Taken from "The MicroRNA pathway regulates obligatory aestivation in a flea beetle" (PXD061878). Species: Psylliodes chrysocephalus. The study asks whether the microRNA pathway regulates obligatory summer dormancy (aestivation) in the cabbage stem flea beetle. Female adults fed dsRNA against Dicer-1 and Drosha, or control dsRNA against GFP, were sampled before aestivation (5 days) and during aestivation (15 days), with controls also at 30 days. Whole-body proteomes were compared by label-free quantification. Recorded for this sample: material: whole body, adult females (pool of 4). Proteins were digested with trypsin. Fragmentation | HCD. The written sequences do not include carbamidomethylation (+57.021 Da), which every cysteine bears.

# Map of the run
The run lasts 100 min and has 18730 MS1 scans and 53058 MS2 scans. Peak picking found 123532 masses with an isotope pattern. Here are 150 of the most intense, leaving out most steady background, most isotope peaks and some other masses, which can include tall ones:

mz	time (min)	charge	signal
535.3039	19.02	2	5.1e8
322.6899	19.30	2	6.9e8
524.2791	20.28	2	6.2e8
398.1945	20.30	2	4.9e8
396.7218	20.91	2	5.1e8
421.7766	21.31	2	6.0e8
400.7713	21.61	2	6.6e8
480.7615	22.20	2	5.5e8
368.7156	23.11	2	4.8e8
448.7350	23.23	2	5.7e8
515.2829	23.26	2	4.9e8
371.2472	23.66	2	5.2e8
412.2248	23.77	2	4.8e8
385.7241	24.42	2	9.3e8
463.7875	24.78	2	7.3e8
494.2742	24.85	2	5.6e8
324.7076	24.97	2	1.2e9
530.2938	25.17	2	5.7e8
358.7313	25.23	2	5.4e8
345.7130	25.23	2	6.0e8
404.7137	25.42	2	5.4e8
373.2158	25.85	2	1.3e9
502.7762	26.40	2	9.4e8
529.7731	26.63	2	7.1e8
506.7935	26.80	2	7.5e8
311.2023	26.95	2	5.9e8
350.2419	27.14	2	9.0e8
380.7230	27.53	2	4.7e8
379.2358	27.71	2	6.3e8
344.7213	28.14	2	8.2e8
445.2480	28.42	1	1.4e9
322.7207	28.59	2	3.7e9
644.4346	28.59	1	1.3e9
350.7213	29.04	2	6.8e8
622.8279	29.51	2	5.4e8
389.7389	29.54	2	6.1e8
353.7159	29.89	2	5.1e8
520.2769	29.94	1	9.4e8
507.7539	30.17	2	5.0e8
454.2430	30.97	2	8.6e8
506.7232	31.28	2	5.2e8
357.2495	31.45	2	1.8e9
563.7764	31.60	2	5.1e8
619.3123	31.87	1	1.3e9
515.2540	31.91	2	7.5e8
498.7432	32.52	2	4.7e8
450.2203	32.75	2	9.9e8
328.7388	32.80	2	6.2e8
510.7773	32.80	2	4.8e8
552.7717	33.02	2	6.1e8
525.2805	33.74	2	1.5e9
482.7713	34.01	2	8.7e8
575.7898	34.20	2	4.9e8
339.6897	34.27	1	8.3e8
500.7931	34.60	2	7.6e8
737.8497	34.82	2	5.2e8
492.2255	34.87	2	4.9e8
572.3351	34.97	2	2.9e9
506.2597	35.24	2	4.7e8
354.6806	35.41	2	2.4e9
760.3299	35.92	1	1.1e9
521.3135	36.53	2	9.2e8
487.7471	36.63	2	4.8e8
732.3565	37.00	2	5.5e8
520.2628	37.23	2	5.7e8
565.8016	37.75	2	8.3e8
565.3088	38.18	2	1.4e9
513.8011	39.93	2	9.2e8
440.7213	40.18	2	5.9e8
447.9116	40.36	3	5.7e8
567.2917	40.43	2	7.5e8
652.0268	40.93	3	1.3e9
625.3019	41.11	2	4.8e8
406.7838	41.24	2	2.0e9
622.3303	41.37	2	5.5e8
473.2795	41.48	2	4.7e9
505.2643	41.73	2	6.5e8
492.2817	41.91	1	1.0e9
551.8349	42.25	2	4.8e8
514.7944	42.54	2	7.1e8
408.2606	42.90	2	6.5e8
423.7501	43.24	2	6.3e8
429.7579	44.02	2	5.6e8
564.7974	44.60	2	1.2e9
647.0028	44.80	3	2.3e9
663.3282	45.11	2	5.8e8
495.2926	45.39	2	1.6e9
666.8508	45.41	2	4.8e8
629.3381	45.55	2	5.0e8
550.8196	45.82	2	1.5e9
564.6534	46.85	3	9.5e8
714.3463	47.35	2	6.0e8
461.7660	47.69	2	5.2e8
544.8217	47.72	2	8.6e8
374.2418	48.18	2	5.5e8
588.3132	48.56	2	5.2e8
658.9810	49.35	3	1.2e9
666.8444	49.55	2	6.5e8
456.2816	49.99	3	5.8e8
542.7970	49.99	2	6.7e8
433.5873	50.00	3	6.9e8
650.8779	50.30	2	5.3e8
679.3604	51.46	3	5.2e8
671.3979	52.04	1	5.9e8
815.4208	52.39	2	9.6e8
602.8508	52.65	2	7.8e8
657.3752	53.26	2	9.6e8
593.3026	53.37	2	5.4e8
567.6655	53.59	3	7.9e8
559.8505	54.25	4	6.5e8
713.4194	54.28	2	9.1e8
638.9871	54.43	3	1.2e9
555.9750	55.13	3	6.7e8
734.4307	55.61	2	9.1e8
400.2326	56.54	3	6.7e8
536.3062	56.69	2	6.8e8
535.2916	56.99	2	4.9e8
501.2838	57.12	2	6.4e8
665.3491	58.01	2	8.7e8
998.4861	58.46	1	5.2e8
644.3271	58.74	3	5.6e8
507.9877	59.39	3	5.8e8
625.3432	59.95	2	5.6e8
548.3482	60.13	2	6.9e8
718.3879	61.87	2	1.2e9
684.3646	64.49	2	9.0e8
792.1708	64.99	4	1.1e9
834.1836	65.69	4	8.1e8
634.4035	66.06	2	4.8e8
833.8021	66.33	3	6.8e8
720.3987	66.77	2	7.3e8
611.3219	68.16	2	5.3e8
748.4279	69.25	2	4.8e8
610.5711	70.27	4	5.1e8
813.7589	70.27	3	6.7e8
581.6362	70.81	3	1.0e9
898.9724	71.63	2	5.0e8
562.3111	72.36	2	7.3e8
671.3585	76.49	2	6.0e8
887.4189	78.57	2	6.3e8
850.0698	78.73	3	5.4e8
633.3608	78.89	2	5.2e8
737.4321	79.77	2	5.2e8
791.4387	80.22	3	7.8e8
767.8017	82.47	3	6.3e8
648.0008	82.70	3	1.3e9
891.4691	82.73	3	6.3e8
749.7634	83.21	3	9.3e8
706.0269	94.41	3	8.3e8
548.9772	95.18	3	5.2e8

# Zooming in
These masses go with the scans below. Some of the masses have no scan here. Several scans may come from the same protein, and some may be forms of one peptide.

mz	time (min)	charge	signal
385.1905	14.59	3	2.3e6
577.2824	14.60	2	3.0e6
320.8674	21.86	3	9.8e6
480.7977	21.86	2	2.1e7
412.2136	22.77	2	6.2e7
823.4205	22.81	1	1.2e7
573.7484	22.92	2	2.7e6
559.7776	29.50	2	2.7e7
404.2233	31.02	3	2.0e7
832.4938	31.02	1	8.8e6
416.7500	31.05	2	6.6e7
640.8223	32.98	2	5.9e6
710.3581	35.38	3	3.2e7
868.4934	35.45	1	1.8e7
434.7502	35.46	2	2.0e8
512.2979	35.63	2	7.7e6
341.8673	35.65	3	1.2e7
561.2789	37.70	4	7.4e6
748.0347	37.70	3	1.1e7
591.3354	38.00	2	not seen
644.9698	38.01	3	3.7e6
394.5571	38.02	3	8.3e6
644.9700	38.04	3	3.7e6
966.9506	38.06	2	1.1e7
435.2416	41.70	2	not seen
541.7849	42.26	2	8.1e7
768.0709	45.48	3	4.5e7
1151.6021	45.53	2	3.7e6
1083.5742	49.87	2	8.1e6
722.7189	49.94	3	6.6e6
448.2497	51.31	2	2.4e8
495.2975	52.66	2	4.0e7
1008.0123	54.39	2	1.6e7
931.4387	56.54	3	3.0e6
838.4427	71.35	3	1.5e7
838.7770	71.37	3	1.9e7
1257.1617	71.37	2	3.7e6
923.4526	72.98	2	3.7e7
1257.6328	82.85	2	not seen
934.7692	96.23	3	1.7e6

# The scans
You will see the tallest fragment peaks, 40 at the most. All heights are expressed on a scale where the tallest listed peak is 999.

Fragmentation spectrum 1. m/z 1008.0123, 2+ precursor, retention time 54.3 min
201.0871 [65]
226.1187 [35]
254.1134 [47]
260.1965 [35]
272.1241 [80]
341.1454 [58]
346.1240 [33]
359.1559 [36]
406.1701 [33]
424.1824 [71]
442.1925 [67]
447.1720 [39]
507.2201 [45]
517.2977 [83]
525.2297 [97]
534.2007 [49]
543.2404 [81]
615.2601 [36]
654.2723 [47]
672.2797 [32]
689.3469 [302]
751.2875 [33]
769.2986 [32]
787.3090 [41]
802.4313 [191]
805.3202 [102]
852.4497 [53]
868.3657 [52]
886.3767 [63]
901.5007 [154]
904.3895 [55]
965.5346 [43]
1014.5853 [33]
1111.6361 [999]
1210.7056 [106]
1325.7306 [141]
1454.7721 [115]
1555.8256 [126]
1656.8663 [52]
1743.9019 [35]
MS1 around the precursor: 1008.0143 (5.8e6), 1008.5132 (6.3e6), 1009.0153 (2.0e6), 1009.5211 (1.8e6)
Explained peaks: 260.1965 (y2), 517.2977 (y4), 689.3469 (y6), 802.4313 (y7), 901.5007 (y8), 1014.5853 (y9), 1111.6361 (y10), 1210.7056 (y11), 1325.7306 (y12), 1454.7721 (y13), 1555.8256 (y14), 1656.8663 (y15), 1743.9019 (y16), 201.0871 (b2), 272.1241 (b3), 359.1559 (b4), 805.3202 (b8), 904.3895 (b9), 254.1134 (b3-H2O), 341.1454 (b4-H2O), 442.1925 (b5-H2O), 543.2404 (b6-H2O), 672.2797 (b7-H2O), 787.3090 (b8-H2O), 886.3767 (b9-H2O), 346.1240 (int. TED), 447.1720 (int. TTED)
ID: EAASTTEDVPIVIGDQEIK
Probability: 0.99

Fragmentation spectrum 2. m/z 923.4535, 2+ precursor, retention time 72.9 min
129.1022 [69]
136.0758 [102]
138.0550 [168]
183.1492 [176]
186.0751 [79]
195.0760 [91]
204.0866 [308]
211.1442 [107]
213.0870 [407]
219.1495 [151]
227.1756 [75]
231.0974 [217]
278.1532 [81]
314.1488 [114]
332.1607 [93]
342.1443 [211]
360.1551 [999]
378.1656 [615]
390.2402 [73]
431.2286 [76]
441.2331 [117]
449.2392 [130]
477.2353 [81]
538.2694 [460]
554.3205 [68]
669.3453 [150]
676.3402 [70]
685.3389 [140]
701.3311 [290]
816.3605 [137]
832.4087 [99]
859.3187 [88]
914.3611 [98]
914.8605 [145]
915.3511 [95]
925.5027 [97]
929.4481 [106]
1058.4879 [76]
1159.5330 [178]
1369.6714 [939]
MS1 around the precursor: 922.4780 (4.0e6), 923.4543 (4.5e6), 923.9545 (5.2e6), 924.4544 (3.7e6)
Explained peaks: 278.1532 (y2), 538.2694 (y4), 701.3311 (y5), 816.3605 (y6), 929.4481 (y7), 1058.4879 (y8), 1159.5330 (y9), 1369.6714 (y11), 685.3389 (y11^2), 231.0974 (b2), 378.1656 (b3), 477.2353 (b4), 129.1022 (y1-H2O), 676.3402 (y11-H2O^2), 213.0870 (b2-H2O), 360.1551 (b3-H2O), 449.2392 (a4), 183.1492 (int. PL-CO), 211.1442 (int. PL), 441.2331 (int. PLTE), 554.3205 (int. PLTEI), 669.3453 (int. PLTEID), 136.0758 (imm Y)
ID: ETFVPLTEIDYPYMK
Probability: 0.99

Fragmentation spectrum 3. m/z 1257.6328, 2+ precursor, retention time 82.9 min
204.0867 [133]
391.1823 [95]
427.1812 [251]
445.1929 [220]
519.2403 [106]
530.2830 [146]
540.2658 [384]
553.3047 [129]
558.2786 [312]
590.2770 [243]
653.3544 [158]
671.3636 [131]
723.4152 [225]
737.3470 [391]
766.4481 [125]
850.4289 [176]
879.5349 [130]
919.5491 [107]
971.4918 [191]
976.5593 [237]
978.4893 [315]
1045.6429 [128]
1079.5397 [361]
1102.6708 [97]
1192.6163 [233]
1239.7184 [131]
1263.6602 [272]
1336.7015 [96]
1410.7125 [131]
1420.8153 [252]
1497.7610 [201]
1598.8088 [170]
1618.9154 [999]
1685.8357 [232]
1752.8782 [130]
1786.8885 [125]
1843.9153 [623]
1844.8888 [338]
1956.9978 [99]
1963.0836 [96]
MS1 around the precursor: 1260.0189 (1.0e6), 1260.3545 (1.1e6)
Explained peaks: 391.1823 (y3), 519.2403 (y4), 590.2770 (y5), 737.3470 (y6), 850.4289 (y7), 978.4893 (y9), 1079.5397 (y10), 1192.6163 (y11), 1263.6602 (y12), 1410.7125 (y13), 1497.7610 (y14), 1598.8088 (y15), 1685.8357 (y16), 1786.8885 (y17), 1843.9153 (y18), 1956.9978 (y19), 445.1929 (b4), 558.2786 (b5), 671.3636 (b6), 427.1812 (b4-H2O), 540.2658 (b5-H2O), 653.3544 (b6-H2O), 530.2830 (a5)
ID: ETVDLIGTSTSFALTGAIFAQDEK
Probability: 0.99

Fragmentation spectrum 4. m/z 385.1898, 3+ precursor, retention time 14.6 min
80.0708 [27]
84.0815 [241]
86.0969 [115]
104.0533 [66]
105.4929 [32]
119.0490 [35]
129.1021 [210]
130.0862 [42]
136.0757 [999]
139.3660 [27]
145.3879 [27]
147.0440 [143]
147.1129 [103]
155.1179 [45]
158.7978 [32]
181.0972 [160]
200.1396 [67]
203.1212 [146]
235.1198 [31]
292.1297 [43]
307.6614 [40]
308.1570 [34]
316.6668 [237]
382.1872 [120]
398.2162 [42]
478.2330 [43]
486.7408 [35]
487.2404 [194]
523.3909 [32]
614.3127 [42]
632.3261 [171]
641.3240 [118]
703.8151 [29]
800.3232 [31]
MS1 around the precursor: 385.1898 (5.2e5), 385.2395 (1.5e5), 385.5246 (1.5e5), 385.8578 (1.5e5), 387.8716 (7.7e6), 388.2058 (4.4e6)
Explained peaks: 147.1129 (y1), 398.2162 (y3), 632.3261 (y5), 316.6668 (y5^2), 382.1872 (y6^2), 292.1297 (b2), 129.1021 (y1-H2O), 130.0862 (y1-NH3), 308.1570 (y5-NH3^2), 487.2404 (y8-NH3^2), 235.1198 (int. PH), 84.0815 (imm K-NH3), 104.0533 (imm M), 136.0757 (imm Y)
ID: YQVMPHNHK
Probability: 0.98

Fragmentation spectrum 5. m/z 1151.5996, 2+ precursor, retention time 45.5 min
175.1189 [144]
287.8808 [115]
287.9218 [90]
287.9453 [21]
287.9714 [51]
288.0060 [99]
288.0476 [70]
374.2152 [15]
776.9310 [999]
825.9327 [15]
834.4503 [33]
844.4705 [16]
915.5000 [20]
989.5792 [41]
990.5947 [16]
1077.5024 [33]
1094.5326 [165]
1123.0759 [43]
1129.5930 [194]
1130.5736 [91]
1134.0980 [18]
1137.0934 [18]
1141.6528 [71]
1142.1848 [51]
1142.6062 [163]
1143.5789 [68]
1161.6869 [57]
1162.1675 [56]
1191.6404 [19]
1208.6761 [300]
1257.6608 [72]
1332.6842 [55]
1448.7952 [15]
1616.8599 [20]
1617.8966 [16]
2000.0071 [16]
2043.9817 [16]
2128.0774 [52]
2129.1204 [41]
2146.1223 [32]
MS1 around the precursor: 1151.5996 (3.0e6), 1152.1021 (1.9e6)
Explained peaks: 175.1189 (y1), 374.2152 (y3), 844.4705 (y9), 915.5000 (y10), 1208.6761 (y13), 776.9310 (y16^2), 834.4503 (y17^2), 1094.5326 (b10), 2128.0774 (b22), 1191.6404 (y13-NH3), 1448.7952 (y15-NH3), 825.9327 (y17-NH3^2), 1077.5024 (b10-NH3), 1142.6062 (p-H2O^2)
ID: IAMATFDSTRPPVAAGATGLAQR
Probability: 0.90

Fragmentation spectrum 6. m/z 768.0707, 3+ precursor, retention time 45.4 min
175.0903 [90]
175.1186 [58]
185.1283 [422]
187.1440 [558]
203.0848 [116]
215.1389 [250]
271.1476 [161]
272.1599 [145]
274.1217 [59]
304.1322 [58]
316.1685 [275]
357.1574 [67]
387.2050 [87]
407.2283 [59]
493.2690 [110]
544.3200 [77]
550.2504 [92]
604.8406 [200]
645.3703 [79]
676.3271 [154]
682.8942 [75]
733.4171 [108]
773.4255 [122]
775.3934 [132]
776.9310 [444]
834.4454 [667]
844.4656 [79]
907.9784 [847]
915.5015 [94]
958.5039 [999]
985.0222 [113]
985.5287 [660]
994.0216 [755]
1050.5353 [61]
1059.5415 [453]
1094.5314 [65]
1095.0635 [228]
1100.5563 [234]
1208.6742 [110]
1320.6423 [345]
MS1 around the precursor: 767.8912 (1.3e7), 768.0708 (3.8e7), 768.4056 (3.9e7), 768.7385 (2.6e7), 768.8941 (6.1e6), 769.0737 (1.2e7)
Same neutral mass as scan 5, in a different charge state and at about the same time. The peaks in common include scan 5's b10, y1, y9, y10, y13, y16^2 and y17^2.
Explained peaks: 175.1186 (y1), 544.3200 (y5), 645.3703 (y6), 773.4255 (y8), 844.4656 (y9), 915.5015 (y10), 1208.6742 (y13), 604.8406 (y13^2), 682.8942 (y14^2), 733.4171 (y15^2), 776.9310 (y16^2), 834.4454 (y17^2), 907.9784 (y18^2), 958.5039 (y19^2), 994.0216 (y20^2), 1059.5415 (y21^2), 1095.0635 (y22^2), 185.1283 (b2), 316.1685 (b3), 387.2050 (b4), 1094.5314 (b10), 985.0222 (y20-H2O^2), 1050.5353 (y21-H2O^2), 175.0903 (int. AM-CO), 203.0848 (int. AM), 274.1217 (int. AMA), 304.1322 (int. MAT)
ID: IAMATFDSTRPPVAAGATGLAQR
Probability: 0.99
Probable second peptide in the scan: TIGYDPIVTAEEAR (2+, m/z 767.89): 215.1389 (b2), 272.1599 (b3), 550.2504 (b5), 676.3271 (y6), 775.3934 (y7), 985.5287 (y9), 1100.5563 (y10), 1320.6423 (y12)

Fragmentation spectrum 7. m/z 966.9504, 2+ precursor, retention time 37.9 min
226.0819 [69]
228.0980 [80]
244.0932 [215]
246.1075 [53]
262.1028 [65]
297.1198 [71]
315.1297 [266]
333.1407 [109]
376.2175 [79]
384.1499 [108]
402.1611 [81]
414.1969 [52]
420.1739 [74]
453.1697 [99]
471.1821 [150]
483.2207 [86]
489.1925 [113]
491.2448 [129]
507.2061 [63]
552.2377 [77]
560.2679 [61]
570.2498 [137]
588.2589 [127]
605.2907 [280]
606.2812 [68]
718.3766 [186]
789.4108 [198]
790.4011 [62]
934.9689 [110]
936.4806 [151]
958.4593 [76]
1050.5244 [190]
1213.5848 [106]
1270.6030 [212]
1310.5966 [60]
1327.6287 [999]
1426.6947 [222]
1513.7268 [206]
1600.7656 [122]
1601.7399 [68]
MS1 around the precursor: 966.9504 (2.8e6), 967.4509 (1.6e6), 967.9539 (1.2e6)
Explained peaks: 376.2175 (y3), 491.2448 (y4), 605.2907 (y5), 718.3766 (y6), 789.4108 (y7), 936.4806 (y8), 1050.5244 (y9), 1213.5848 (y10), 1270.6030 (y11), 1327.6287 (y12), 1426.6947 (y13), 1513.7268 (y14), 1600.7656 (y15), 262.1028 (b3), 333.1407 (b4), 420.1739 (b5), 507.2061 (b6), 606.2812 (b7), 244.0932 (b3-H2O), 315.1297 (b4-H2O), 402.1611 (b5-H2O), 489.1925 (b6-H2O), 588.2589 (b7-H2O), 1310.5966 (b14-H2O), 228.0980 (int. SSA-H2O), 246.1075 (int. SSA), 414.1969 (int. ALND)
ID: SSSASSVGGYNFALNDTQK
Probability: 0.99

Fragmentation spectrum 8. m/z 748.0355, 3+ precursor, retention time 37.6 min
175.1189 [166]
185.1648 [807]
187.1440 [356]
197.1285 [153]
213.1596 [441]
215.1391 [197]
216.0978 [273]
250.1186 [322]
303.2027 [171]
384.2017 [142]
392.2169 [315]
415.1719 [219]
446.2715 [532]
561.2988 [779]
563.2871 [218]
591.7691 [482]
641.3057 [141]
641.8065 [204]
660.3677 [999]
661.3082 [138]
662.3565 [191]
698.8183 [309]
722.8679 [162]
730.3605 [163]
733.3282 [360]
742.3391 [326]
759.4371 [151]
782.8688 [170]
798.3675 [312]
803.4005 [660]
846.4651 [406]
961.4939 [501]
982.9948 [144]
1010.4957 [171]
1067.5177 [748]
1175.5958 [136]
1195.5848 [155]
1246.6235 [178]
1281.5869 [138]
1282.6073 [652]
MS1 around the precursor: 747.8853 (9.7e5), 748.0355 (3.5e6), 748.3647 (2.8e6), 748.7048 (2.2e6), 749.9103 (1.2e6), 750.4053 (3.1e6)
Explained peaks: 175.1189 (y1), 446.2715 (y4), 561.2988 (y5), 660.3677 (y6), 759.4371 (y7), 846.4651 (y8), 961.4939 (y9), 1175.5958 (y11), 1246.6235 (y12), 722.8679 (y14^2), 982.9948 (y18^2), 415.1719 (b3), 661.3082 (b5), 798.3675 (b6), 591.7691 (b10^2), 641.3057 (b11^2), 698.8183 (b12^2), 742.3391 (b13^2), 733.3282 (b13-H2O^2), 782.8688 (b14-H2O^2), 250.1186 (a2), 187.1440 (int. TI-CO), 197.1285 (int. TI-H2O), 215.1391 (int. TI), 384.2017 (int. HFV), 641.8065 (b11^2 13C)
ID: NYHFVHPTADVDSVVN[+0.9840]GTIR
Probability: 0.99

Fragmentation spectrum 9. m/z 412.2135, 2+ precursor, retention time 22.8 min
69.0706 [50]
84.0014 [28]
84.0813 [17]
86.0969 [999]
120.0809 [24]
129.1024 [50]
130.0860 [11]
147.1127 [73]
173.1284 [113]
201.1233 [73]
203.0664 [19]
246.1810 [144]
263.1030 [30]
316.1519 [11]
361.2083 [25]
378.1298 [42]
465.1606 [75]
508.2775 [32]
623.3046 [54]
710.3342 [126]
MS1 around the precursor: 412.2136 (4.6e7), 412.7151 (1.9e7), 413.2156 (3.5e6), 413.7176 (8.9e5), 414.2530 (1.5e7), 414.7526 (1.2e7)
Explained peaks: 147.1127 (y1), 246.1810 (y2), 361.2083 (y3), 508.2775 (y4), 623.3046 (y5), 710.3342 (y6), 201.1233 (b2), 316.1519 (b3), 129.1024 (y1-H2O), 130.0860 (y1-NH3), 173.1284 (a2), 203.0664 (int. SD), 263.1030 (int. DF), 378.1298 (int. DFD), 465.1606 (int. SDFD), 84.0813 (imm K-NH3), 86.0969 (imm L/I), 120.0809 (imm F)
ID: ISDFDVK
Probability: 0.99

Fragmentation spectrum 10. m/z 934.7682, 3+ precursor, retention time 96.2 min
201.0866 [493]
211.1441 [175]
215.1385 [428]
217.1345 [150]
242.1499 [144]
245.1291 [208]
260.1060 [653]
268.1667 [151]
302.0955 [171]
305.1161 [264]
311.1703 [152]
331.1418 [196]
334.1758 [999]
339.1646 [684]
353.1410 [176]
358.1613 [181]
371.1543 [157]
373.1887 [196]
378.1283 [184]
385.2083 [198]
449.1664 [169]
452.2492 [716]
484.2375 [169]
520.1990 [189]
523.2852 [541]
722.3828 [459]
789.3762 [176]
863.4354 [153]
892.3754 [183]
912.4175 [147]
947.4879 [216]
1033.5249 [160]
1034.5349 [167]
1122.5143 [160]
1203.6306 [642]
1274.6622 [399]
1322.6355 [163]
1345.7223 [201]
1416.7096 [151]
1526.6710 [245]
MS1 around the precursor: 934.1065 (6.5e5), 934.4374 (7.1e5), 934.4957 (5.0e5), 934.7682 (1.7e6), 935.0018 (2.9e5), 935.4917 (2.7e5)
Explained peaks: none
ID: unidentified

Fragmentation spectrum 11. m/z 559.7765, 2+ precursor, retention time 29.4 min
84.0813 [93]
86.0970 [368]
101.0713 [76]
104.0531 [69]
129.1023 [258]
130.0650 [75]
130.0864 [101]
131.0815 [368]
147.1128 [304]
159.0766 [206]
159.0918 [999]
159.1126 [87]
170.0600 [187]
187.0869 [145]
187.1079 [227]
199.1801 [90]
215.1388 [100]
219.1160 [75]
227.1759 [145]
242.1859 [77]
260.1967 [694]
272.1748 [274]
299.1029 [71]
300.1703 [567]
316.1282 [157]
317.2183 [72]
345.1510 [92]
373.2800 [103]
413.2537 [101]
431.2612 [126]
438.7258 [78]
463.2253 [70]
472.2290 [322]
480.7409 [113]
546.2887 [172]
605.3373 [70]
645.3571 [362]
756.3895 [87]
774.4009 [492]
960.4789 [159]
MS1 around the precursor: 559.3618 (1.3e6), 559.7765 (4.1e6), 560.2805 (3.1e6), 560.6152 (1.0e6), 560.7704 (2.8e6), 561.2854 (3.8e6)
Explained peaks: 147.1128 (y1), 260.1967 (y2), 317.2183 (y3), 431.2612 (y4), 546.2887 (y5), 645.3571 (y6), 774.4009 (y7), 960.4789 (y8), 480.7409 (y8^2), 159.0766 (b2), 129.1023 (y1-H2O), 130.0864 (y1-NH3), 242.1859 (y2-H2O), 413.2537 (y4-H2O), 756.3895 (y7-H2O), 472.2290 (y8-NH3^2), 131.0815 (a2), 316.1282 (int. WE), 84.0813 (imm K-NH3), 86.0970 (imm L/I), 159.0918 (imm W)
ID: SAWEVDNGIK
Probability: 0.99

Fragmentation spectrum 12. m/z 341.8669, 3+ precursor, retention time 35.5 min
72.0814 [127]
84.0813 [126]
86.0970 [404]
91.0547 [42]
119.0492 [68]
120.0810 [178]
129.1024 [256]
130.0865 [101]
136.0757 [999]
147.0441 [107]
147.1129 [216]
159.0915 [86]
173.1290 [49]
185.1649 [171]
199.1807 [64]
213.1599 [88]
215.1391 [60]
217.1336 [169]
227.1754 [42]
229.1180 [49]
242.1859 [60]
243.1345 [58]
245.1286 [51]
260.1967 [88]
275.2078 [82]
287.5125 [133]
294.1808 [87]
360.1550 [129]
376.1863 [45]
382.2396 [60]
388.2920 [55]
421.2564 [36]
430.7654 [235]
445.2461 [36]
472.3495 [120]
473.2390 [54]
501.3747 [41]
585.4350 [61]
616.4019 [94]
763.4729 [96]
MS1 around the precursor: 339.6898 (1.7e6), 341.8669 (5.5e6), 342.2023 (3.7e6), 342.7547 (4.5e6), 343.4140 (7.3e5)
Explained peaks: 147.1129 (y1), 275.2078 (y2), 388.2920 (y3), 501.3747 (y4), 616.4019 (y5), 763.4729 (y6), 382.2396 (y6^2), 430.7654 (y7^2), 287.5125 (y7^3), 129.1024 (y1-H2O), 130.0865 (y1-NH3), 199.1807 (int. IL-CO), 217.1336 (int. PF-CO), 227.1754 (int. IL), 229.1180 (int. DI), 242.1859 (int. LK), 245.1286 (int. PF), 360.1550 (int. PFD), 376.1863 (int. FDI), 473.2390 (int. PFDI), 84.0813 (imm K-NH3), 86.0970 (imm L/I), 120.0810 (imm F), 136.0757 (imm Y)
ID: YPFDILKK
Probability: 0.99

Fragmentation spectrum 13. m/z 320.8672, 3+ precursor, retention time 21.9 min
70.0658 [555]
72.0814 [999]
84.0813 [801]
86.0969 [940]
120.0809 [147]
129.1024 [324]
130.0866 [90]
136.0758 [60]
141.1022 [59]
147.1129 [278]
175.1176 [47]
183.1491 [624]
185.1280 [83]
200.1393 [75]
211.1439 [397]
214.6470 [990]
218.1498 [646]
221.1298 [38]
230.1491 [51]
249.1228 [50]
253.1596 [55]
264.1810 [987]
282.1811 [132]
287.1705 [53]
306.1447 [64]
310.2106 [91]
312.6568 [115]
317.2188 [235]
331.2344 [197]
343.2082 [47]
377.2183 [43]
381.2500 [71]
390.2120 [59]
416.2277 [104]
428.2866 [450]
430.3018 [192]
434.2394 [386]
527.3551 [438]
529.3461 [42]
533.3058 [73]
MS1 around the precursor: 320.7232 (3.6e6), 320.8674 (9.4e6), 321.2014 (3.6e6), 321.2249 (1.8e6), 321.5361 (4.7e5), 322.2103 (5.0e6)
Explained peaks: 147.1129 (y1), 218.1498 (y2), 331.2344 (y3), 428.2866 (y4), 214.6470 (y4^2), 527.3551 (y5), 264.1810 (y5^2), 230.1491 (b2), 377.2183 (b3), 434.2394 (b4), 533.3058 (b5), 129.1024 (y1-H2O), 130.0866 (y1-NH3), 200.1393 (y2-H2O), 416.2277 (b4-H2O), 183.1491 (int. PI-CO), 185.1280 (int. IA), 211.1439 (int. PI), 221.1298 (int. TF-CO), 249.1228 (int. TF), 282.1811 (int. PIA), 306.1447 (int. TFG), 310.2106 (int. VPI), 381.2500 (int. VPIA), 70.0658 (imm P), 72.0814 (imm V), 84.0813 (imm K-NH3), 86.0969 (imm L/I), 120.0809 (imm F)
ID: KTFGVPIAK
Probability: 0.99

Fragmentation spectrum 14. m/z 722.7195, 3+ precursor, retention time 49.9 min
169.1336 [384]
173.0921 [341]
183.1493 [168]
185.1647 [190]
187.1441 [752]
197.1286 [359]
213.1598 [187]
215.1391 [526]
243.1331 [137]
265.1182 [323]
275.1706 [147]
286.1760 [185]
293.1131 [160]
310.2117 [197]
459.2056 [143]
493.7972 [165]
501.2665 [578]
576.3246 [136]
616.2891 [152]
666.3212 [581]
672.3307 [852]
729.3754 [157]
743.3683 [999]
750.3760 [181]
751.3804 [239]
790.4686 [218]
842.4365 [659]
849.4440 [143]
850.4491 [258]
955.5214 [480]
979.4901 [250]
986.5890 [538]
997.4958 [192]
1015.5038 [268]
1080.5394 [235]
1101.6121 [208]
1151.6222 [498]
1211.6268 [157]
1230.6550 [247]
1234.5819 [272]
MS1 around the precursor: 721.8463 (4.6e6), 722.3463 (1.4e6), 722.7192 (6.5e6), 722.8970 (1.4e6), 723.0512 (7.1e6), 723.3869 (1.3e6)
Explained peaks: 275.1706 (y2), 501.2665 (y4), 672.3307 (y6), 743.3683 (y7), 842.4365 (y8), 955.5214 (y9), 576.3246 (y11^2), 173.0921 (b2), 286.1760 (b3), 616.2891 (b7), 729.3754 (b8), 1015.5038 (b11), 1211.6268 (b13), 997.4958 (b11-H2O), 169.1336 (int. PV-CO), 185.1647 (int. VL-CO), 197.1286 (int. PV), 213.1598 (int. VL), 215.1391 (int. LE-CO), 243.1331 (int. LE), 310.2117 (int. PVL)
ID: TALEGSGLGQTPVLVAGNPEQK
Probability: 0.99

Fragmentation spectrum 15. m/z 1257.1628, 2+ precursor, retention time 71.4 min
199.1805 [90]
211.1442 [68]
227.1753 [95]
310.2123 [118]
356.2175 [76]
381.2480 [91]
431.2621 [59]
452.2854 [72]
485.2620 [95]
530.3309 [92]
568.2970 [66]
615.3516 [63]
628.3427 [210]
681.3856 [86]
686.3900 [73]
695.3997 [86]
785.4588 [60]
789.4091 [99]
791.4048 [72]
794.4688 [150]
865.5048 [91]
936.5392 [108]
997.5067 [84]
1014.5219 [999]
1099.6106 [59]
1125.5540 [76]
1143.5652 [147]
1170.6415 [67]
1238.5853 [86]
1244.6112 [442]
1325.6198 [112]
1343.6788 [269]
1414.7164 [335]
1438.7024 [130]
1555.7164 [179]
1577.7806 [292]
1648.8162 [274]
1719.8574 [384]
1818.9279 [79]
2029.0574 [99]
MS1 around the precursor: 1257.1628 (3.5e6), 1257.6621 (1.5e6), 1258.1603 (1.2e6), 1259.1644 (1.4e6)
Explained peaks: 431.2621 (y4), 530.3309 (y5), 789.4091 (y8), 1014.5219 (y11), 1143.5652 (y12), 1244.6112 (y13), 1343.6788 (y14), 1414.7164 (y15), 1577.7806 (y16), 1648.8162 (y17), 1719.8574 (y18), 1818.9279 (y19), 2029.0574 (y21), 227.1753 (b2), 356.2175 (b3), 485.2620 (b4), 695.3997 (b6), 794.4688 (b7), 865.5048 (b8), 936.5392 (b9), 1099.6106 (b10), 1170.6415 (b11), 1125.5540 (y12-H2O), 199.1805 (a2), 211.1442 (int. PL), 310.2123 (int. PLV), 381.2480 (int. PLVA), 452.2854 (int. PLVAA), 615.3516 (int. PLVAAY)
ID: LIEEPLVAAYAVTEPGAGSDVNGLK
Probability: 0.99

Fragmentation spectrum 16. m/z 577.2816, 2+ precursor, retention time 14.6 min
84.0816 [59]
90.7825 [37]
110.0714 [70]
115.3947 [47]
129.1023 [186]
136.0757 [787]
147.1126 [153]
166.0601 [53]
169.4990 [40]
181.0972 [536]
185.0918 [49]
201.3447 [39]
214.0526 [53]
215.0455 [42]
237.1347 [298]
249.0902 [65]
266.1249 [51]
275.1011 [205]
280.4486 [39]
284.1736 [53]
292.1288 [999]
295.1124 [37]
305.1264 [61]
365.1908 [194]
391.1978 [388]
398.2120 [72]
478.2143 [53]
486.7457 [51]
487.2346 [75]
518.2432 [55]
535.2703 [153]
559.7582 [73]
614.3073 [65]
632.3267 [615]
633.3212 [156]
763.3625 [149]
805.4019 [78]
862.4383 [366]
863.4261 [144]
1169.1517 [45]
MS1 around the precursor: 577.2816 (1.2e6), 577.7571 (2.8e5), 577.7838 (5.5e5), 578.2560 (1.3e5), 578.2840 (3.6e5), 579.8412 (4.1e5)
The same neutral mass as scan 4, at another charge and at about the same time. Shared peaks include that scan's b2, y1, y3 and y5.
Explained peaks: 147.1126 (y1), 284.1736 (y2), 398.2120 (y3), 535.2703 (y4), 632.3267 (y5), 763.3625 (y6), 862.4383 (y7), 292.1288 (b2), 391.1978 (b3), 129.1023 (y1-H2O), 518.2432 (y4-NH3), 487.2346 (y8-NH3^2), 275.1011 (b2-NH3), 84.0816 (imm K-NH3), 110.0714 (imm H), 136.0757 (imm Y)
ID: YQVMPHNHK
Probability: 0.99

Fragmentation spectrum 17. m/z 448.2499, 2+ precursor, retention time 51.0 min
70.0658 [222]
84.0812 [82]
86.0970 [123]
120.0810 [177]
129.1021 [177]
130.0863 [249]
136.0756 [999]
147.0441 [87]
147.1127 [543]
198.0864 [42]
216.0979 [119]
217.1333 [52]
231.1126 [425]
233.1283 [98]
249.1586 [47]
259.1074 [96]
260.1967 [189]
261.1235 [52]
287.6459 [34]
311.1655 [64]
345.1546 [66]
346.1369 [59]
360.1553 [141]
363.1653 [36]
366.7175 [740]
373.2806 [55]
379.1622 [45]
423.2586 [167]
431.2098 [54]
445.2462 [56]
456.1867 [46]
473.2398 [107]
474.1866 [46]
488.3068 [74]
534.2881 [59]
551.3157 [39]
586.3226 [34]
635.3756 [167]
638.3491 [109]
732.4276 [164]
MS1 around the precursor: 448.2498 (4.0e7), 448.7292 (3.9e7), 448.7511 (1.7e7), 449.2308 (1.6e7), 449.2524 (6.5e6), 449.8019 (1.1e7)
Relative to scan 12, this peptide measures about 128.09 Da lighter. Shared peaks include scan 12's y1. Moved by the same mass, divided by the ion's charge: that scan's y3 to 260.1967 (y2 here), y4 to 373.2806 (y3 here), y5 to 488.3068 (y4 here), y6 to 635.3756 (y5 here), y7^2 to 366.7175 (y6^2 here).
Explained peaks: 147.1127 (y1), 260.1967 (y2), 373.2806 (y3), 488.3068 (y4), 635.3756 (y5), 732.4276 (y6), 366.7175 (y6^2), 261.1235 (b2), 129.1021 (y1-H2O), 130.0863 (y1-NH3), 233.1283 (a2), 360.1553 (int. PFD), 473.2398 (int. PFDI), 586.3226 (int. PFDIL), 70.0658 (imm P), 84.0812 (imm K-NH3), 86.0970 (imm L/I), 120.0810 (imm F), 136.0756 (imm Y)
ID: YPFDILK
Probability: 0.99

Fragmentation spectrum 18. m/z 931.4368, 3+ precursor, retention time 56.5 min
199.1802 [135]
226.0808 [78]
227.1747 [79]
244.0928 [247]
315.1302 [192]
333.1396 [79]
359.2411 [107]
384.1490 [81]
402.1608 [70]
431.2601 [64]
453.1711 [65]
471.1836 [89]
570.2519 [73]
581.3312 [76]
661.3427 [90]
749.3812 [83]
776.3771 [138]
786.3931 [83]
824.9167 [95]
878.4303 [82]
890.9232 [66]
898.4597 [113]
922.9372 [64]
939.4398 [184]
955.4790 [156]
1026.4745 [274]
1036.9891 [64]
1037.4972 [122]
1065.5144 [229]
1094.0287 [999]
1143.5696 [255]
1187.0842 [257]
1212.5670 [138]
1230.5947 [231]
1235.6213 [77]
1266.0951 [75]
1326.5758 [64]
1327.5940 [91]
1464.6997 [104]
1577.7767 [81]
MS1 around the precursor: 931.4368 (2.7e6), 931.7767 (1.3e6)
Compared with scan 7, the neutral mass is about 859.40 Da heavier. Shared peaks include that scan's b4. Shifted by that mass: scan 7's y3 to 1235.6213 (y10 here), y5 to 1464.6997 (y12 here), y6 to 1577.7767 (y13 here).
Explained peaks: 359.2411 (y3), 749.3812 (y6), 878.4303 (y7), 1235.6213 (y10), 1464.6997 (y12), 1577.7767 (y13), 824.9167 (y14^2), 898.4597 (y15^2), 955.4790 (y16^2), 1036.9891 (y17^2), 1065.5144 (y18^2), 1094.0287 (y19^2), 1143.5696 (y20^2), 1187.0842 (y21^2), 1230.5947 (y22^2), 1266.0951 (y23^2), 333.1396 (b4), 244.0928 (b3-H2O), 315.1302 (b4-H2O), 402.1608 (b5-H2O), 1037.4972 (y17^2 13C)
ID: SSSASSVGGYNFALNDTQKEFQDLAR
Probability: 0.90

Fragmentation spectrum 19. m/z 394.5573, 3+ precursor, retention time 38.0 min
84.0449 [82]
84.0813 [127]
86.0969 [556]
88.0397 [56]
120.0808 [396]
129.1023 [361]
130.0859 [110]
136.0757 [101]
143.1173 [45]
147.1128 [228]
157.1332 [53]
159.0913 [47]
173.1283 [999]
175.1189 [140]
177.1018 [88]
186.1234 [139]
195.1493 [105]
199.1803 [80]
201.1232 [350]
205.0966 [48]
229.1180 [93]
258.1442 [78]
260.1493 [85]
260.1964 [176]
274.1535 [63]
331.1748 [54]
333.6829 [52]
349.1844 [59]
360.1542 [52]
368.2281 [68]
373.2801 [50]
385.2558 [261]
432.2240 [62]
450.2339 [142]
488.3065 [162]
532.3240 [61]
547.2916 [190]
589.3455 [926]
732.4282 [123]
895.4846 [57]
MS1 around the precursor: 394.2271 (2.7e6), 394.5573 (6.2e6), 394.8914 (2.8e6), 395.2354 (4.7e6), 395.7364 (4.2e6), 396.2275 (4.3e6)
Against scan 17, the neutral mass is about 286.16 Da heavier. The peaks in common include that scan's y1, y2, y3, y4 and y6. Moved by the same mass: scan 17's b2 to 547.2916 (b5 here).
Explained peaks: 147.1128 (y1), 260.1964 (y2), 373.2801 (y3), 488.3065 (y4), 732.4282 (y6), 895.4846 (y7), 450.2339 (b4), 547.2916 (b5), 129.1023 (y1-H2O), 130.0859 (y1-NH3), 432.2240 (b4-H2O), 349.1844 (int. GKY), 360.1542 (int. PFD), 84.0813 (imm K-NH3), 86.0969 (imm L/I), 88.0397 (imm D), 120.0808 (imm F), 136.0757 (imm Y)
ID: TGKYPFDILK
Probability: 0.99

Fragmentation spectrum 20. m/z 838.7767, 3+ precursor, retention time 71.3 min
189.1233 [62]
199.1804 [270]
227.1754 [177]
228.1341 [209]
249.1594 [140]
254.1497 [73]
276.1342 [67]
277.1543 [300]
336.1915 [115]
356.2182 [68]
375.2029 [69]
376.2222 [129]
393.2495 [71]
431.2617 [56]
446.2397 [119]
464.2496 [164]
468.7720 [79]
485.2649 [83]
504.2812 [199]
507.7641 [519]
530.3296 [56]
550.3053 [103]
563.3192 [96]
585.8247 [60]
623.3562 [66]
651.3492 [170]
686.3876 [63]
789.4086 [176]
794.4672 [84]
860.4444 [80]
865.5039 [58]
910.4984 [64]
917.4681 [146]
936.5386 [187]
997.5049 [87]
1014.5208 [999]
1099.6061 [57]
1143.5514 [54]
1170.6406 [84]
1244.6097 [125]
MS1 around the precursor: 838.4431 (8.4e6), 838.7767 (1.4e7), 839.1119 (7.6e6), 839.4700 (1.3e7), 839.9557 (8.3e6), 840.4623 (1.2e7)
Explained peaks: 431.2617 (y4), 530.3296 (y5), 789.4086 (y8), 860.4444 (y9), 917.4681 (y10), 1014.5208 (y11), 507.7641 (y11^2), 1244.6097 (y13), 227.1754 (b2), 356.2182 (b3), 485.2649 (b4), 794.4672 (b7), 865.5039 (b8), 936.5386 (b9), 1099.6061 (b10), 1170.6406 (b11), 199.1804 (a2)
ID: LIEEPLVAAYAVTEPGAGSDVNGLK via the M+1 peak
Probability: 0.99

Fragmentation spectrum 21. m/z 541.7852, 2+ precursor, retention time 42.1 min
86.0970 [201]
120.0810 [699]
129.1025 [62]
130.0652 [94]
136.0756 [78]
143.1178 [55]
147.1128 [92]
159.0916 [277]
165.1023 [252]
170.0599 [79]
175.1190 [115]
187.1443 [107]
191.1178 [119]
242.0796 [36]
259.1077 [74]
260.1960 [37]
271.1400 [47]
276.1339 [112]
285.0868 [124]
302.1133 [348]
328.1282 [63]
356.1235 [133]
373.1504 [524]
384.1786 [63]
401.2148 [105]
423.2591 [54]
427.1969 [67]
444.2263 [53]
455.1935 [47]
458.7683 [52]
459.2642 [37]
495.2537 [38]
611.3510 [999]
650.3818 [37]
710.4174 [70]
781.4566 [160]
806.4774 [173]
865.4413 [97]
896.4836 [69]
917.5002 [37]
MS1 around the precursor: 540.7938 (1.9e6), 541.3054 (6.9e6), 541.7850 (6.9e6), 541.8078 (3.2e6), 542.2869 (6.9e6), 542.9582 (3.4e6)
Explained peaks: 175.1190 (y1), 401.2148 (y3), 611.3510 (y5), 710.4174 (y6), 781.4566 (y7), 896.4836 (y8), 302.1133 (b2), 373.1504 (b3), 86.0970 (imm L/I), 159.0916 (imm W)
ID: WDAVPIPER
Probability: 0.99

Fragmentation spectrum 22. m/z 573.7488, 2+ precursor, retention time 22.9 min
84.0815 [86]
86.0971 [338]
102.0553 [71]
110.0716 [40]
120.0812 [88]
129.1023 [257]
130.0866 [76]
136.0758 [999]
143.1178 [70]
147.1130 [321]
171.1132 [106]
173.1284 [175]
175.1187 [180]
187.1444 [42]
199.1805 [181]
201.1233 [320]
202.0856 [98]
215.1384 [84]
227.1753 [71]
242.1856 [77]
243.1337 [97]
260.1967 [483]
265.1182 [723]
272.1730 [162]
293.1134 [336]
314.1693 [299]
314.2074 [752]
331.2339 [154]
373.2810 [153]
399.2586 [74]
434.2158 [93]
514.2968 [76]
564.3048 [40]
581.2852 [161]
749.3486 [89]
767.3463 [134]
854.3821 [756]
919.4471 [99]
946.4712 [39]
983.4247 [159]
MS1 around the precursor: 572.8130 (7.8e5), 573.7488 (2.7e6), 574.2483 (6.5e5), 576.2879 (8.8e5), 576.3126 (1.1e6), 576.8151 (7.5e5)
Explained peaks: 175.1187 (y1), 434.2158 (y3), 581.2852 (y4), 767.3463 (y6), 854.3821 (y7), 983.4247 (y8), 293.1134 (b2), 265.1182 (a2), 102.0553 (imm E), 120.0812 (imm F), 136.0758 (imm Y)
ID: YESGEFMQR
Probability: 0.99

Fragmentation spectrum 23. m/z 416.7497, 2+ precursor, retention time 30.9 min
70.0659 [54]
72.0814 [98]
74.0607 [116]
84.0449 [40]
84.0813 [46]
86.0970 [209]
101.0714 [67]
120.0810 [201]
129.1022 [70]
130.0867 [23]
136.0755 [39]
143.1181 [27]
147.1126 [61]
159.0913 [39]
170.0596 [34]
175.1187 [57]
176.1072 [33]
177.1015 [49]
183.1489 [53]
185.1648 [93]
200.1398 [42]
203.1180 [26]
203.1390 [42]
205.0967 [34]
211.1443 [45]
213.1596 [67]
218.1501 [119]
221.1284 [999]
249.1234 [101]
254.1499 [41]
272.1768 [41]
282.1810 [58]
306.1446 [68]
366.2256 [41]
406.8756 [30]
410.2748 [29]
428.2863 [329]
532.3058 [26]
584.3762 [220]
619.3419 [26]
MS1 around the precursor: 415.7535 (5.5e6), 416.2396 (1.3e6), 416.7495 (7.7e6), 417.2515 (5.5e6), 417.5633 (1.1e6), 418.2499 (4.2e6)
Against scan 13, this peptide measures about 128.09 Da lighter. The peaks in common include that scan's y1, y2 and y4. Moved by the same mass: that scan's b3 to 249.1234 (b2 here), b4 to 306.1446 (b3 here).
Explained peaks: 147.1126 (y1), 218.1501 (y2), 428.2863 (y4), 584.3762 (y6), 366.2256 (y7^2), 249.1234 (b2), 306.1446 (b3), 129.1022 (y1-H2O), 130.0867 (y1-NH3), 200.1398 (y2-H2O), 410.2748 (y4-H2O), 74.0607 (a1), 221.1284 (a2), 177.1015 (int. FG-CO), 183.1489 (int. PI-CO), 205.0967 (int. FG), 211.1443 (int. PI), 254.1499 (int. GVP), 282.1810 (int. PIA), 70.0659 (imm P), 72.0814 (imm V), 84.0813 (imm K-NH3), 86.0970 (imm L/I), 120.0810 (imm F)
ID: TFGVPIAK
Probability: 0.99

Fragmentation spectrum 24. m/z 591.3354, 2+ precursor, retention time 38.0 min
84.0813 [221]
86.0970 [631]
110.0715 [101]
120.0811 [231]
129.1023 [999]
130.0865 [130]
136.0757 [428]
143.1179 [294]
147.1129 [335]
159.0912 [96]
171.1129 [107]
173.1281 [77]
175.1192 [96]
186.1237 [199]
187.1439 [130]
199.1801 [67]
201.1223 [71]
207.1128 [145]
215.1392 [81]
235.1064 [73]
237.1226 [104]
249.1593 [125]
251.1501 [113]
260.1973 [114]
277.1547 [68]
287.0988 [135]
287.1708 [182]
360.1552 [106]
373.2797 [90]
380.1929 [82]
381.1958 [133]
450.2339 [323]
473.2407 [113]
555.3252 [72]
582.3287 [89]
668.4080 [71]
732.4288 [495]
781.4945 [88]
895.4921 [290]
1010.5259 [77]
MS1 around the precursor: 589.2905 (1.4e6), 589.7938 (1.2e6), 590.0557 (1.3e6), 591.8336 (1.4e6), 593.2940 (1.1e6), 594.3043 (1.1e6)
Same neutral mass as scan 19, at another charge and at about the same time. Recurring here: scan 19's b4, y1, y2, y3, y6 and y7.
Explained peaks: 147.1129 (y1), 260.1973 (y2), 373.2797 (y3), 732.4288 (y6), 895.4921 (y7), 287.1708 (b3), 450.2339 (b4), 129.1023 (y1-H2O), 130.0865 (y1-NH3), 582.3287 (p-H2O^2), 186.1237 (int. GK), 360.1552 (int. PFD), 473.2407 (int. PFDI), 84.0813 (imm K-NH3), 86.0970 (imm L/I), 120.0811 (imm F), 136.0757 (imm Y)
ID: TGKYPFDILK
Probability: 0.90

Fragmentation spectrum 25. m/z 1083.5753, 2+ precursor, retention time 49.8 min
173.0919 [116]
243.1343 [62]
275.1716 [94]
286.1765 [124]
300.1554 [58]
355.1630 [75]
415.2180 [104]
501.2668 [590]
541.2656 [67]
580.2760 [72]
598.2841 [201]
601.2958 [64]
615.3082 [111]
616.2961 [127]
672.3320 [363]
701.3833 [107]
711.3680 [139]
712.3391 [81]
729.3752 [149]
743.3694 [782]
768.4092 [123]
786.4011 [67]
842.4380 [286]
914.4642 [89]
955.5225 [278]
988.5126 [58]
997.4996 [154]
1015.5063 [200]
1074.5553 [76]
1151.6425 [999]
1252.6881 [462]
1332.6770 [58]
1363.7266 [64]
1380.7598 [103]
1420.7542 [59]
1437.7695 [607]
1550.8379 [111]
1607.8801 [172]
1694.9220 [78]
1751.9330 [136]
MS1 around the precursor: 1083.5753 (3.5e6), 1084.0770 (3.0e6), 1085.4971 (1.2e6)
The same neutral mass as scan 14, in a different charge state and at about the same time. The peaks in common include scan 14's b8, b11, y2, y4, y6, y7, y8 and y9.
Explained peaks: 275.1716 (y2), 501.2668 (y4), 615.3082 (y5), 672.3320 (y6), 743.3694 (y7), 842.4380 (y8), 955.5225 (y9), 1151.6425 (y11), 1252.6881 (y12), 1380.7598 (y13), 1437.7695 (y14), 1607.8801 (y16), 1694.9220 (y17), 1751.9330 (y18), 173.0919 (b2), 286.1765 (b3), 415.2180 (b4), 616.2961 (b7), 729.3752 (b8), 786.4011 (b9), 914.4642 (b10), 1015.5063 (b11), 1363.7266 (y13-NH3), 1420.7542 (y14-NH3), 541.2656 (b6-H2O), 598.2841 (b7-H2O), 711.3680 (b8-H2O), 997.4996 (b11-H2O), 701.3833 (a8), 243.1343 (int. LE), 300.1554 (int. LEG), 355.1630 (int. PEQ)
ID: TALEGSGLGQTPVLVAGNPEQK
Probability: 0.99

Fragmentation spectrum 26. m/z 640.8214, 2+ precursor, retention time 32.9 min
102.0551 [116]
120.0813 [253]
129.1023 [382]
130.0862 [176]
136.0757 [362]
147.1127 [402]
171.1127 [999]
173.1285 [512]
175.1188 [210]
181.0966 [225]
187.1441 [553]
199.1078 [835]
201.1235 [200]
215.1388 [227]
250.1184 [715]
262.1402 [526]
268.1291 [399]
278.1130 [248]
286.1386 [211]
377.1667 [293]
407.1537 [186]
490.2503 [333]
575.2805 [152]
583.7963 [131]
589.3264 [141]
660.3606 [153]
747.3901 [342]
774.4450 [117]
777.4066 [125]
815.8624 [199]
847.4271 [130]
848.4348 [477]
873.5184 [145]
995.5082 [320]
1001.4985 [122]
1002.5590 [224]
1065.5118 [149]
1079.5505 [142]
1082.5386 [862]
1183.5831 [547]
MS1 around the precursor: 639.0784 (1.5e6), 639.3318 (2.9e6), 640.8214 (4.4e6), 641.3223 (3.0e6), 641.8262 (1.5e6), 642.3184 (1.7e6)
Explained peaks: 147.1127 (y1), 262.1402 (y2), 377.1667 (y3), 490.2503 (y4), 589.3264 (y5), 660.3606 (y6), 747.3901 (y7), 848.4348 (y8), 995.5082 (y9), 1082.5386 (y10), 1183.5831 (y11), 199.1078 (b2), 286.1386 (b3), 129.1023 (y1-H2O), 130.0862 (y1-NH3), 1065.5118 (y10-NH3), 181.0966 (b2-H2O), 268.1291 (b3-H2O), 1001.4985 (b10-H2O), 171.1127 (a2), 120.0813 (imm F)
ID: PTSFTSAVIDDK
Probability: 0.99

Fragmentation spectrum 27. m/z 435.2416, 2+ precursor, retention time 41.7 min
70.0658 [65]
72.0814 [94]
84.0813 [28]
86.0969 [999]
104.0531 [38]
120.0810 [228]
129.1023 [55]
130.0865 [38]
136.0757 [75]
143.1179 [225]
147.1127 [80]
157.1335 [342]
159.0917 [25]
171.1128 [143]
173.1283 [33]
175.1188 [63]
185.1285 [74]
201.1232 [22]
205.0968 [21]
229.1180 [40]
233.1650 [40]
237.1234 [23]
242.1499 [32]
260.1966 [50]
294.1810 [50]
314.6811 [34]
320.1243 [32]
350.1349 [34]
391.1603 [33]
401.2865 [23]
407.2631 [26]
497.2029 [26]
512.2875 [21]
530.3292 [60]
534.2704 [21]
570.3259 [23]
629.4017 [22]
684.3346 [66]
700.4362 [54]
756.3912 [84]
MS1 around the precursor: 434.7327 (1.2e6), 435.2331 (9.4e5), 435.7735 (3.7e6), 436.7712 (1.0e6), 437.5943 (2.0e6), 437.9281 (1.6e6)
Explained peaks: 147.1127 (y1), 260.1966 (y2), 407.2631 (y3), 570.3259 (y4), 756.3912 (y6), 229.1180 (b2), 129.1023 (y1-H2O), 130.0865 (y1-NH3), 201.1232 (a2), 350.1349 (int. N[+0.9840]AY), 497.2029 (int. N[+0.9840]AYF), 84.0813 (imm K-NH3), 86.0969 (imm L/I), 120.0810 (imm F), 136.0757 (imm Y)
ID: LN[+0.9840]AYFLK
Probability: 0.95

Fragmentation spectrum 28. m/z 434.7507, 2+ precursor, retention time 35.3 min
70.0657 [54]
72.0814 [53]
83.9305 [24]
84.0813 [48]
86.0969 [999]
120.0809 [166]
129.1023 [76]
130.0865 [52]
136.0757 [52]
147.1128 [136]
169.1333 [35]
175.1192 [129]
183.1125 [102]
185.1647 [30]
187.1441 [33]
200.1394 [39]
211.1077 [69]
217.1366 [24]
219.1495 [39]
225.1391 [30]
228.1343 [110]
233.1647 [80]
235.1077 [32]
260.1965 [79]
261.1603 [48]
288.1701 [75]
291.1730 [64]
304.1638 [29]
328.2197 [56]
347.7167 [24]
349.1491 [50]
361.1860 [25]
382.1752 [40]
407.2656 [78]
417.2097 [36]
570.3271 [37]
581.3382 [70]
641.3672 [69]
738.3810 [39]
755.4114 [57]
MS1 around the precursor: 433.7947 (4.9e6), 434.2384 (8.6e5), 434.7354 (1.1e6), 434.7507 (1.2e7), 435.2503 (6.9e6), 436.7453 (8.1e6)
Compared with scan 27, the neutral mass is about 0.98 Da lighter. Recurring here: scan 27's y1, y2, y3 and y4. Shifted by that mass: that scan's b2 to 228.1343, y6 to 755.4114.
Explained peaks: 147.1128 (y1), 260.1965 (y2), 407.2656 (y3), 570.3271 (y4), 641.3672 (y5), 755.4114 (y6), 228.1343 (b2), 129.1023 (y1-H2O), 130.0865 (y1-NH3), 738.3810 (y6-NH3), 211.1077 (b2-NH3), 200.1394 (a2), 233.1647 (int. FL-CO), 235.1077 (int. AY), 261.1603 (int. FL), 349.1491 (int. NAY), 382.1752 (int. AYF), 84.0813 (imm K-NH3), 86.0969 (imm L/I), 120.0809 (imm F), 136.0757 (imm Y)
ID: LNAYFLK
Probability: 0.99

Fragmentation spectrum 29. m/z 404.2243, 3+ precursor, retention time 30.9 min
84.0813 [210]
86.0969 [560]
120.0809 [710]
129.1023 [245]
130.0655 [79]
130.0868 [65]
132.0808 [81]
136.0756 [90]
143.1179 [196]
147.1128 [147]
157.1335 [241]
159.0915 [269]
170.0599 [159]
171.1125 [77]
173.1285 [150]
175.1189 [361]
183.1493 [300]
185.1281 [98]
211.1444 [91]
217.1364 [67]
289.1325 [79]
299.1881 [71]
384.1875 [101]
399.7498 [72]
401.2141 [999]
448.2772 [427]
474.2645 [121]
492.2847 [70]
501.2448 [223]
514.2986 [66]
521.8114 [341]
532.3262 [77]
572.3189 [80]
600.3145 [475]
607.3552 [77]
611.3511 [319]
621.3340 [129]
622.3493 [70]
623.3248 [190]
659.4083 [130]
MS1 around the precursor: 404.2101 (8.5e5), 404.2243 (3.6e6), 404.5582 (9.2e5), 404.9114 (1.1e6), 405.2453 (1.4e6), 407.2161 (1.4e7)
Against scan 21, this peptide measures about 128.10 Da heavier. The peaks in common include scan 21's y1, y3 and y5. Shifted by that mass: that scan's b3 to 501.2448 (b4 here).
Explained peaks: 175.1189 (y1), 401.2141 (y3), 514.2986 (y4), 611.3511 (y5), 501.2448 (b4), 600.3145 (b5), 384.1875 (y3-NH3), 572.3189 (a5), 143.1179 (int. AV-CO), 171.1125 (int. AV), 183.1493 (int. PI-CO), 211.1444 (int. PI), 84.0813 (imm K-NH3), 86.0969 (imm L/I), 159.0915 (imm W)
ID: KWDAVPIPER
Probability: 0.99

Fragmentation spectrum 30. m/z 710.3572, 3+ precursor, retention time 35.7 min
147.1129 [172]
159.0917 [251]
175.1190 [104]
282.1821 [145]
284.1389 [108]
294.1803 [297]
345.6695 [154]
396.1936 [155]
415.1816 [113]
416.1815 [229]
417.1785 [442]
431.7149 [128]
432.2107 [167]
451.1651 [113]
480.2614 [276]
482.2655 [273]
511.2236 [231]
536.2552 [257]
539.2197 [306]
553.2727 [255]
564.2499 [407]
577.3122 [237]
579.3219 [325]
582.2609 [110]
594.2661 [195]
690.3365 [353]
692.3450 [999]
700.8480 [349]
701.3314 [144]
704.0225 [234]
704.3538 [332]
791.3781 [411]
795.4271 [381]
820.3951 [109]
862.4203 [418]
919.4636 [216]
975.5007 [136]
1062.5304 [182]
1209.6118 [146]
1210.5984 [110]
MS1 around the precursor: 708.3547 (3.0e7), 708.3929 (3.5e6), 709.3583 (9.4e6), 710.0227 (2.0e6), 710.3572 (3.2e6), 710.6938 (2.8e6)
Explained peaks: 175.1190 (y1), 553.2727 (y4), 690.3365 (y5), 345.6695 (y5^2), 791.3781 (y6), 396.1936 (y6^2), 862.4203 (y7), 431.7149 (y7^2), 975.5007 (y8), 1062.5304 (y9), 1209.6118 (y10), 795.4271 (y14^2), 539.2197 (b5), 820.3951 (b8), 919.4636 (b9), 511.2236 (a5), 704.0225 (p-H2O^3), 704.3538 (p-NH3^3), 282.1821 (int. PIA)
ID: GSEQHPIAVFSLATHTNYR via the M+1 peak
Probability: 0.99

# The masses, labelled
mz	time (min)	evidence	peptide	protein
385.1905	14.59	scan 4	YQVMPHNHK	Multifunctional fusion protein (A0A9P0GGQ2)
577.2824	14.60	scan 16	YQVMPHNHK	Multifunctional fusion protein (A0A9P0GGQ2)
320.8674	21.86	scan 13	KTFGVPIAK	Medium-chain specific acyl-CoA dehydrogenase, mitochondrial (A0A9P0G9H5)
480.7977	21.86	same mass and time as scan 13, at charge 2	KTFGVPIAK	Medium-chain specific acyl-CoA dehydrogenase, mitochondrial (A0A9P0G9H5)
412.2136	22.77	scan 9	ISDFDVK	Multifunctional fusion protein (A0A9P0GGQ2)
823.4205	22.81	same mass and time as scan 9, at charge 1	ISDFDVK	Multifunctional fusion protein (A0A9P0GGQ2)
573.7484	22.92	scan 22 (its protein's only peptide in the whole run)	YESGEFMQR	Single-stranded DNA-binding protein, mitochondrial (A0A9P0CZ84) (rests on one peptide)
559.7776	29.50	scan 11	SAWEVDNGIK	Medium-chain specific acyl-CoA dehydrogenase, mitochondrial (A0A9P0G9H5)
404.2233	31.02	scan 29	KWDAVPIPER	Multifunctional fusion protein (A0A9P0GGQ2)
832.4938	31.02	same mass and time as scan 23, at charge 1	TFGVPIAK	Medium-chain specific acyl-CoA dehydrogenase, mitochondrial (A0A9P0G9H5)
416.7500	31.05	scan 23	TFGVPIAK	Medium-chain specific acyl-CoA dehydrogenase, mitochondrial (A0A9P0G9H5)
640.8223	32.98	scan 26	PTSFTSAVIDDK	Multifunctional fusion protein (A0A9P0GGQ2)
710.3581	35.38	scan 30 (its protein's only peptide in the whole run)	GSEQHPIAVFSLATHTNYR via the M+1 peak	Single-stranded DNA-binding protein, mitochondrial (A0A9P0CZ84) (rests on one peptide)
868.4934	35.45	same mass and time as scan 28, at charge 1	LNAYFLK	Multifunctional fusion protein (A0A9P0GGQ2)
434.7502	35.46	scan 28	LNAYFLK	Multifunctional fusion protein (A0A9P0GGQ2)
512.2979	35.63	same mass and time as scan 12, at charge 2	YPFDILKK	Medium-chain specific acyl-CoA dehydrogenase, mitochondrial (A0A9P0G9H5)
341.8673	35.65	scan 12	YPFDILKK	Medium-chain specific acyl-CoA dehydrogenase, mitochondrial (A0A9P0G9H5)
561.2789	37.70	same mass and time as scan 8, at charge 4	NYHFVHPTADVDSVVN[+0.9840]GTIR	Multifunctional fusion protein (A0A9P0GGQ2)
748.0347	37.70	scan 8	NYHFVHPTADVDSVVN[+0.9840]GTIR	Multifunctional fusion protein (A0A9P0GGQ2)
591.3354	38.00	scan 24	TGKYPFDILK	Medium-chain specific acyl-CoA dehydrogenase, mitochondrial (A0A9P0G9H5)
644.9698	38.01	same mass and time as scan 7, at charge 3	SSSASSVGGYNFALNDTQK	Medium-chain specific acyl-CoA dehydrogenase, mitochondrial (A0A9P0G9H5)
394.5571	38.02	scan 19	TGKYPFDILK	Medium-chain specific acyl-CoA dehydrogenase, mitochondrial (A0A9P0G9H5)
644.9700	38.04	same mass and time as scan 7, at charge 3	SSSASSVGGYNFALNDTQK	Medium-chain specific acyl-CoA dehydrogenase, mitochondrial (A0A9P0G9H5)
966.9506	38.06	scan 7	SSSASSVGGYNFALNDTQK	Medium-chain specific acyl-CoA dehydrogenase, mitochondrial (A0A9P0G9H5)
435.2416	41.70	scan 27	LN[+0.9840]AYFLK	Multifunctional fusion protein (A0A9P0GGQ2)
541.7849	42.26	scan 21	WDAVPIPER	Multifunctional fusion protein (A0A9P0GGQ2)
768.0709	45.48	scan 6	IAMATFDSTRPPVAAGATGLAQR	Medium-chain specific acyl-CoA dehydrogenase, mitochondrial (A0A9P0G9H5)
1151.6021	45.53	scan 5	IAMATFDSTRPPVAAGATGLAQR	Medium-chain specific acyl-CoA dehydrogenase, mitochondrial (A0A9P0G9H5)
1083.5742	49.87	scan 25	TALEGSGLGQTPVLVAGNPEQK	Medium-chain specific acyl-CoA dehydrogenase, mitochondrial (A0A9P0G9H5)
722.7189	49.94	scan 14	TALEGSGLGQTPVLVAGNPEQK	Medium-chain specific acyl-CoA dehydrogenase, mitochondrial (A0A9P0G9H5)
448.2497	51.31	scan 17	YPFDILK	Medium-chain specific acyl-CoA dehydrogenase, mitochondrial (A0A9P0G9H5)
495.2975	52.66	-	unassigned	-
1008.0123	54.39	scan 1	EAASTTEDVPIVIGDQEIK	Multifunctional fusion protein (A0A9P0GGQ2)
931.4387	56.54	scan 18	SSSASSVGGYNFALNDTQKEFQDLAR	Medium-chain specific acyl-CoA dehydrogenase, mitochondrial (A0A9P0G9H5)
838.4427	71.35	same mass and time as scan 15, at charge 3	LIEEPLVAAYAVTEPGAGSDVNGLK	Medium-chain specific acyl-CoA dehydrogenase, mitochondrial (A0A9P0G9H5)
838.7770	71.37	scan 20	LIEEPLVAAYAVTEPGAGSDVNGLK via the M+1 peak	Medium-chain specific acyl-CoA dehydrogenase, mitochondrial (A0A9P0G9H5)
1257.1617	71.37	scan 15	LIEEPLVAAYAVTEPGAGSDVNGLK	Medium-chain specific acyl-CoA dehydrogenase, mitochondrial (A0A9P0G9H5)
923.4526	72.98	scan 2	ETFVPLTEIDYPYMK	Multifunctional fusion protein (A0A9P0GGQ2)
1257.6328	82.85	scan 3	ETVDLIGTSTSFALTGAIFAQDEK	Multifunctional fusion protein (A0A9P0GGQ2)
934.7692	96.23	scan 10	unassigned	-

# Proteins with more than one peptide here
- Scans 1, 2, 3, 4, 8, 9, 16, 21, 26, 27, 28 and 29: 10 peptides of Multifunctional fusion protein (PSYICH_LOCUS15693, A0A9P0GGQ2). These scans cover residues 30-36, 59-77, 83-91, 118-127, 175-181, 324-343, 388-399, 469-492 and 553-567 of its 568 residues.
- Scans 5, 6, 7, 11, 12, 13, 14, 15, 17, 18, 19, 20, 23, 24 and 25: 11 peptides of Medium-chain specific acyl-CoA dehydrogenase, mitochondrial (PSYICH_LOCUS7886, A0A9P0G9H5). These scans cover residues 26-51, 68-78, 119-140, 147-171, 270-292, 305-313 and 338-347 of its 421 residues.
- Scans 22 and 30: 2 peptides of Single-stranded DNA-binding protein, mitochondrial (PSYICH_LOCUS11208, A0A9P0CZ84). These scans cover residues 82-109 of its 172 residues.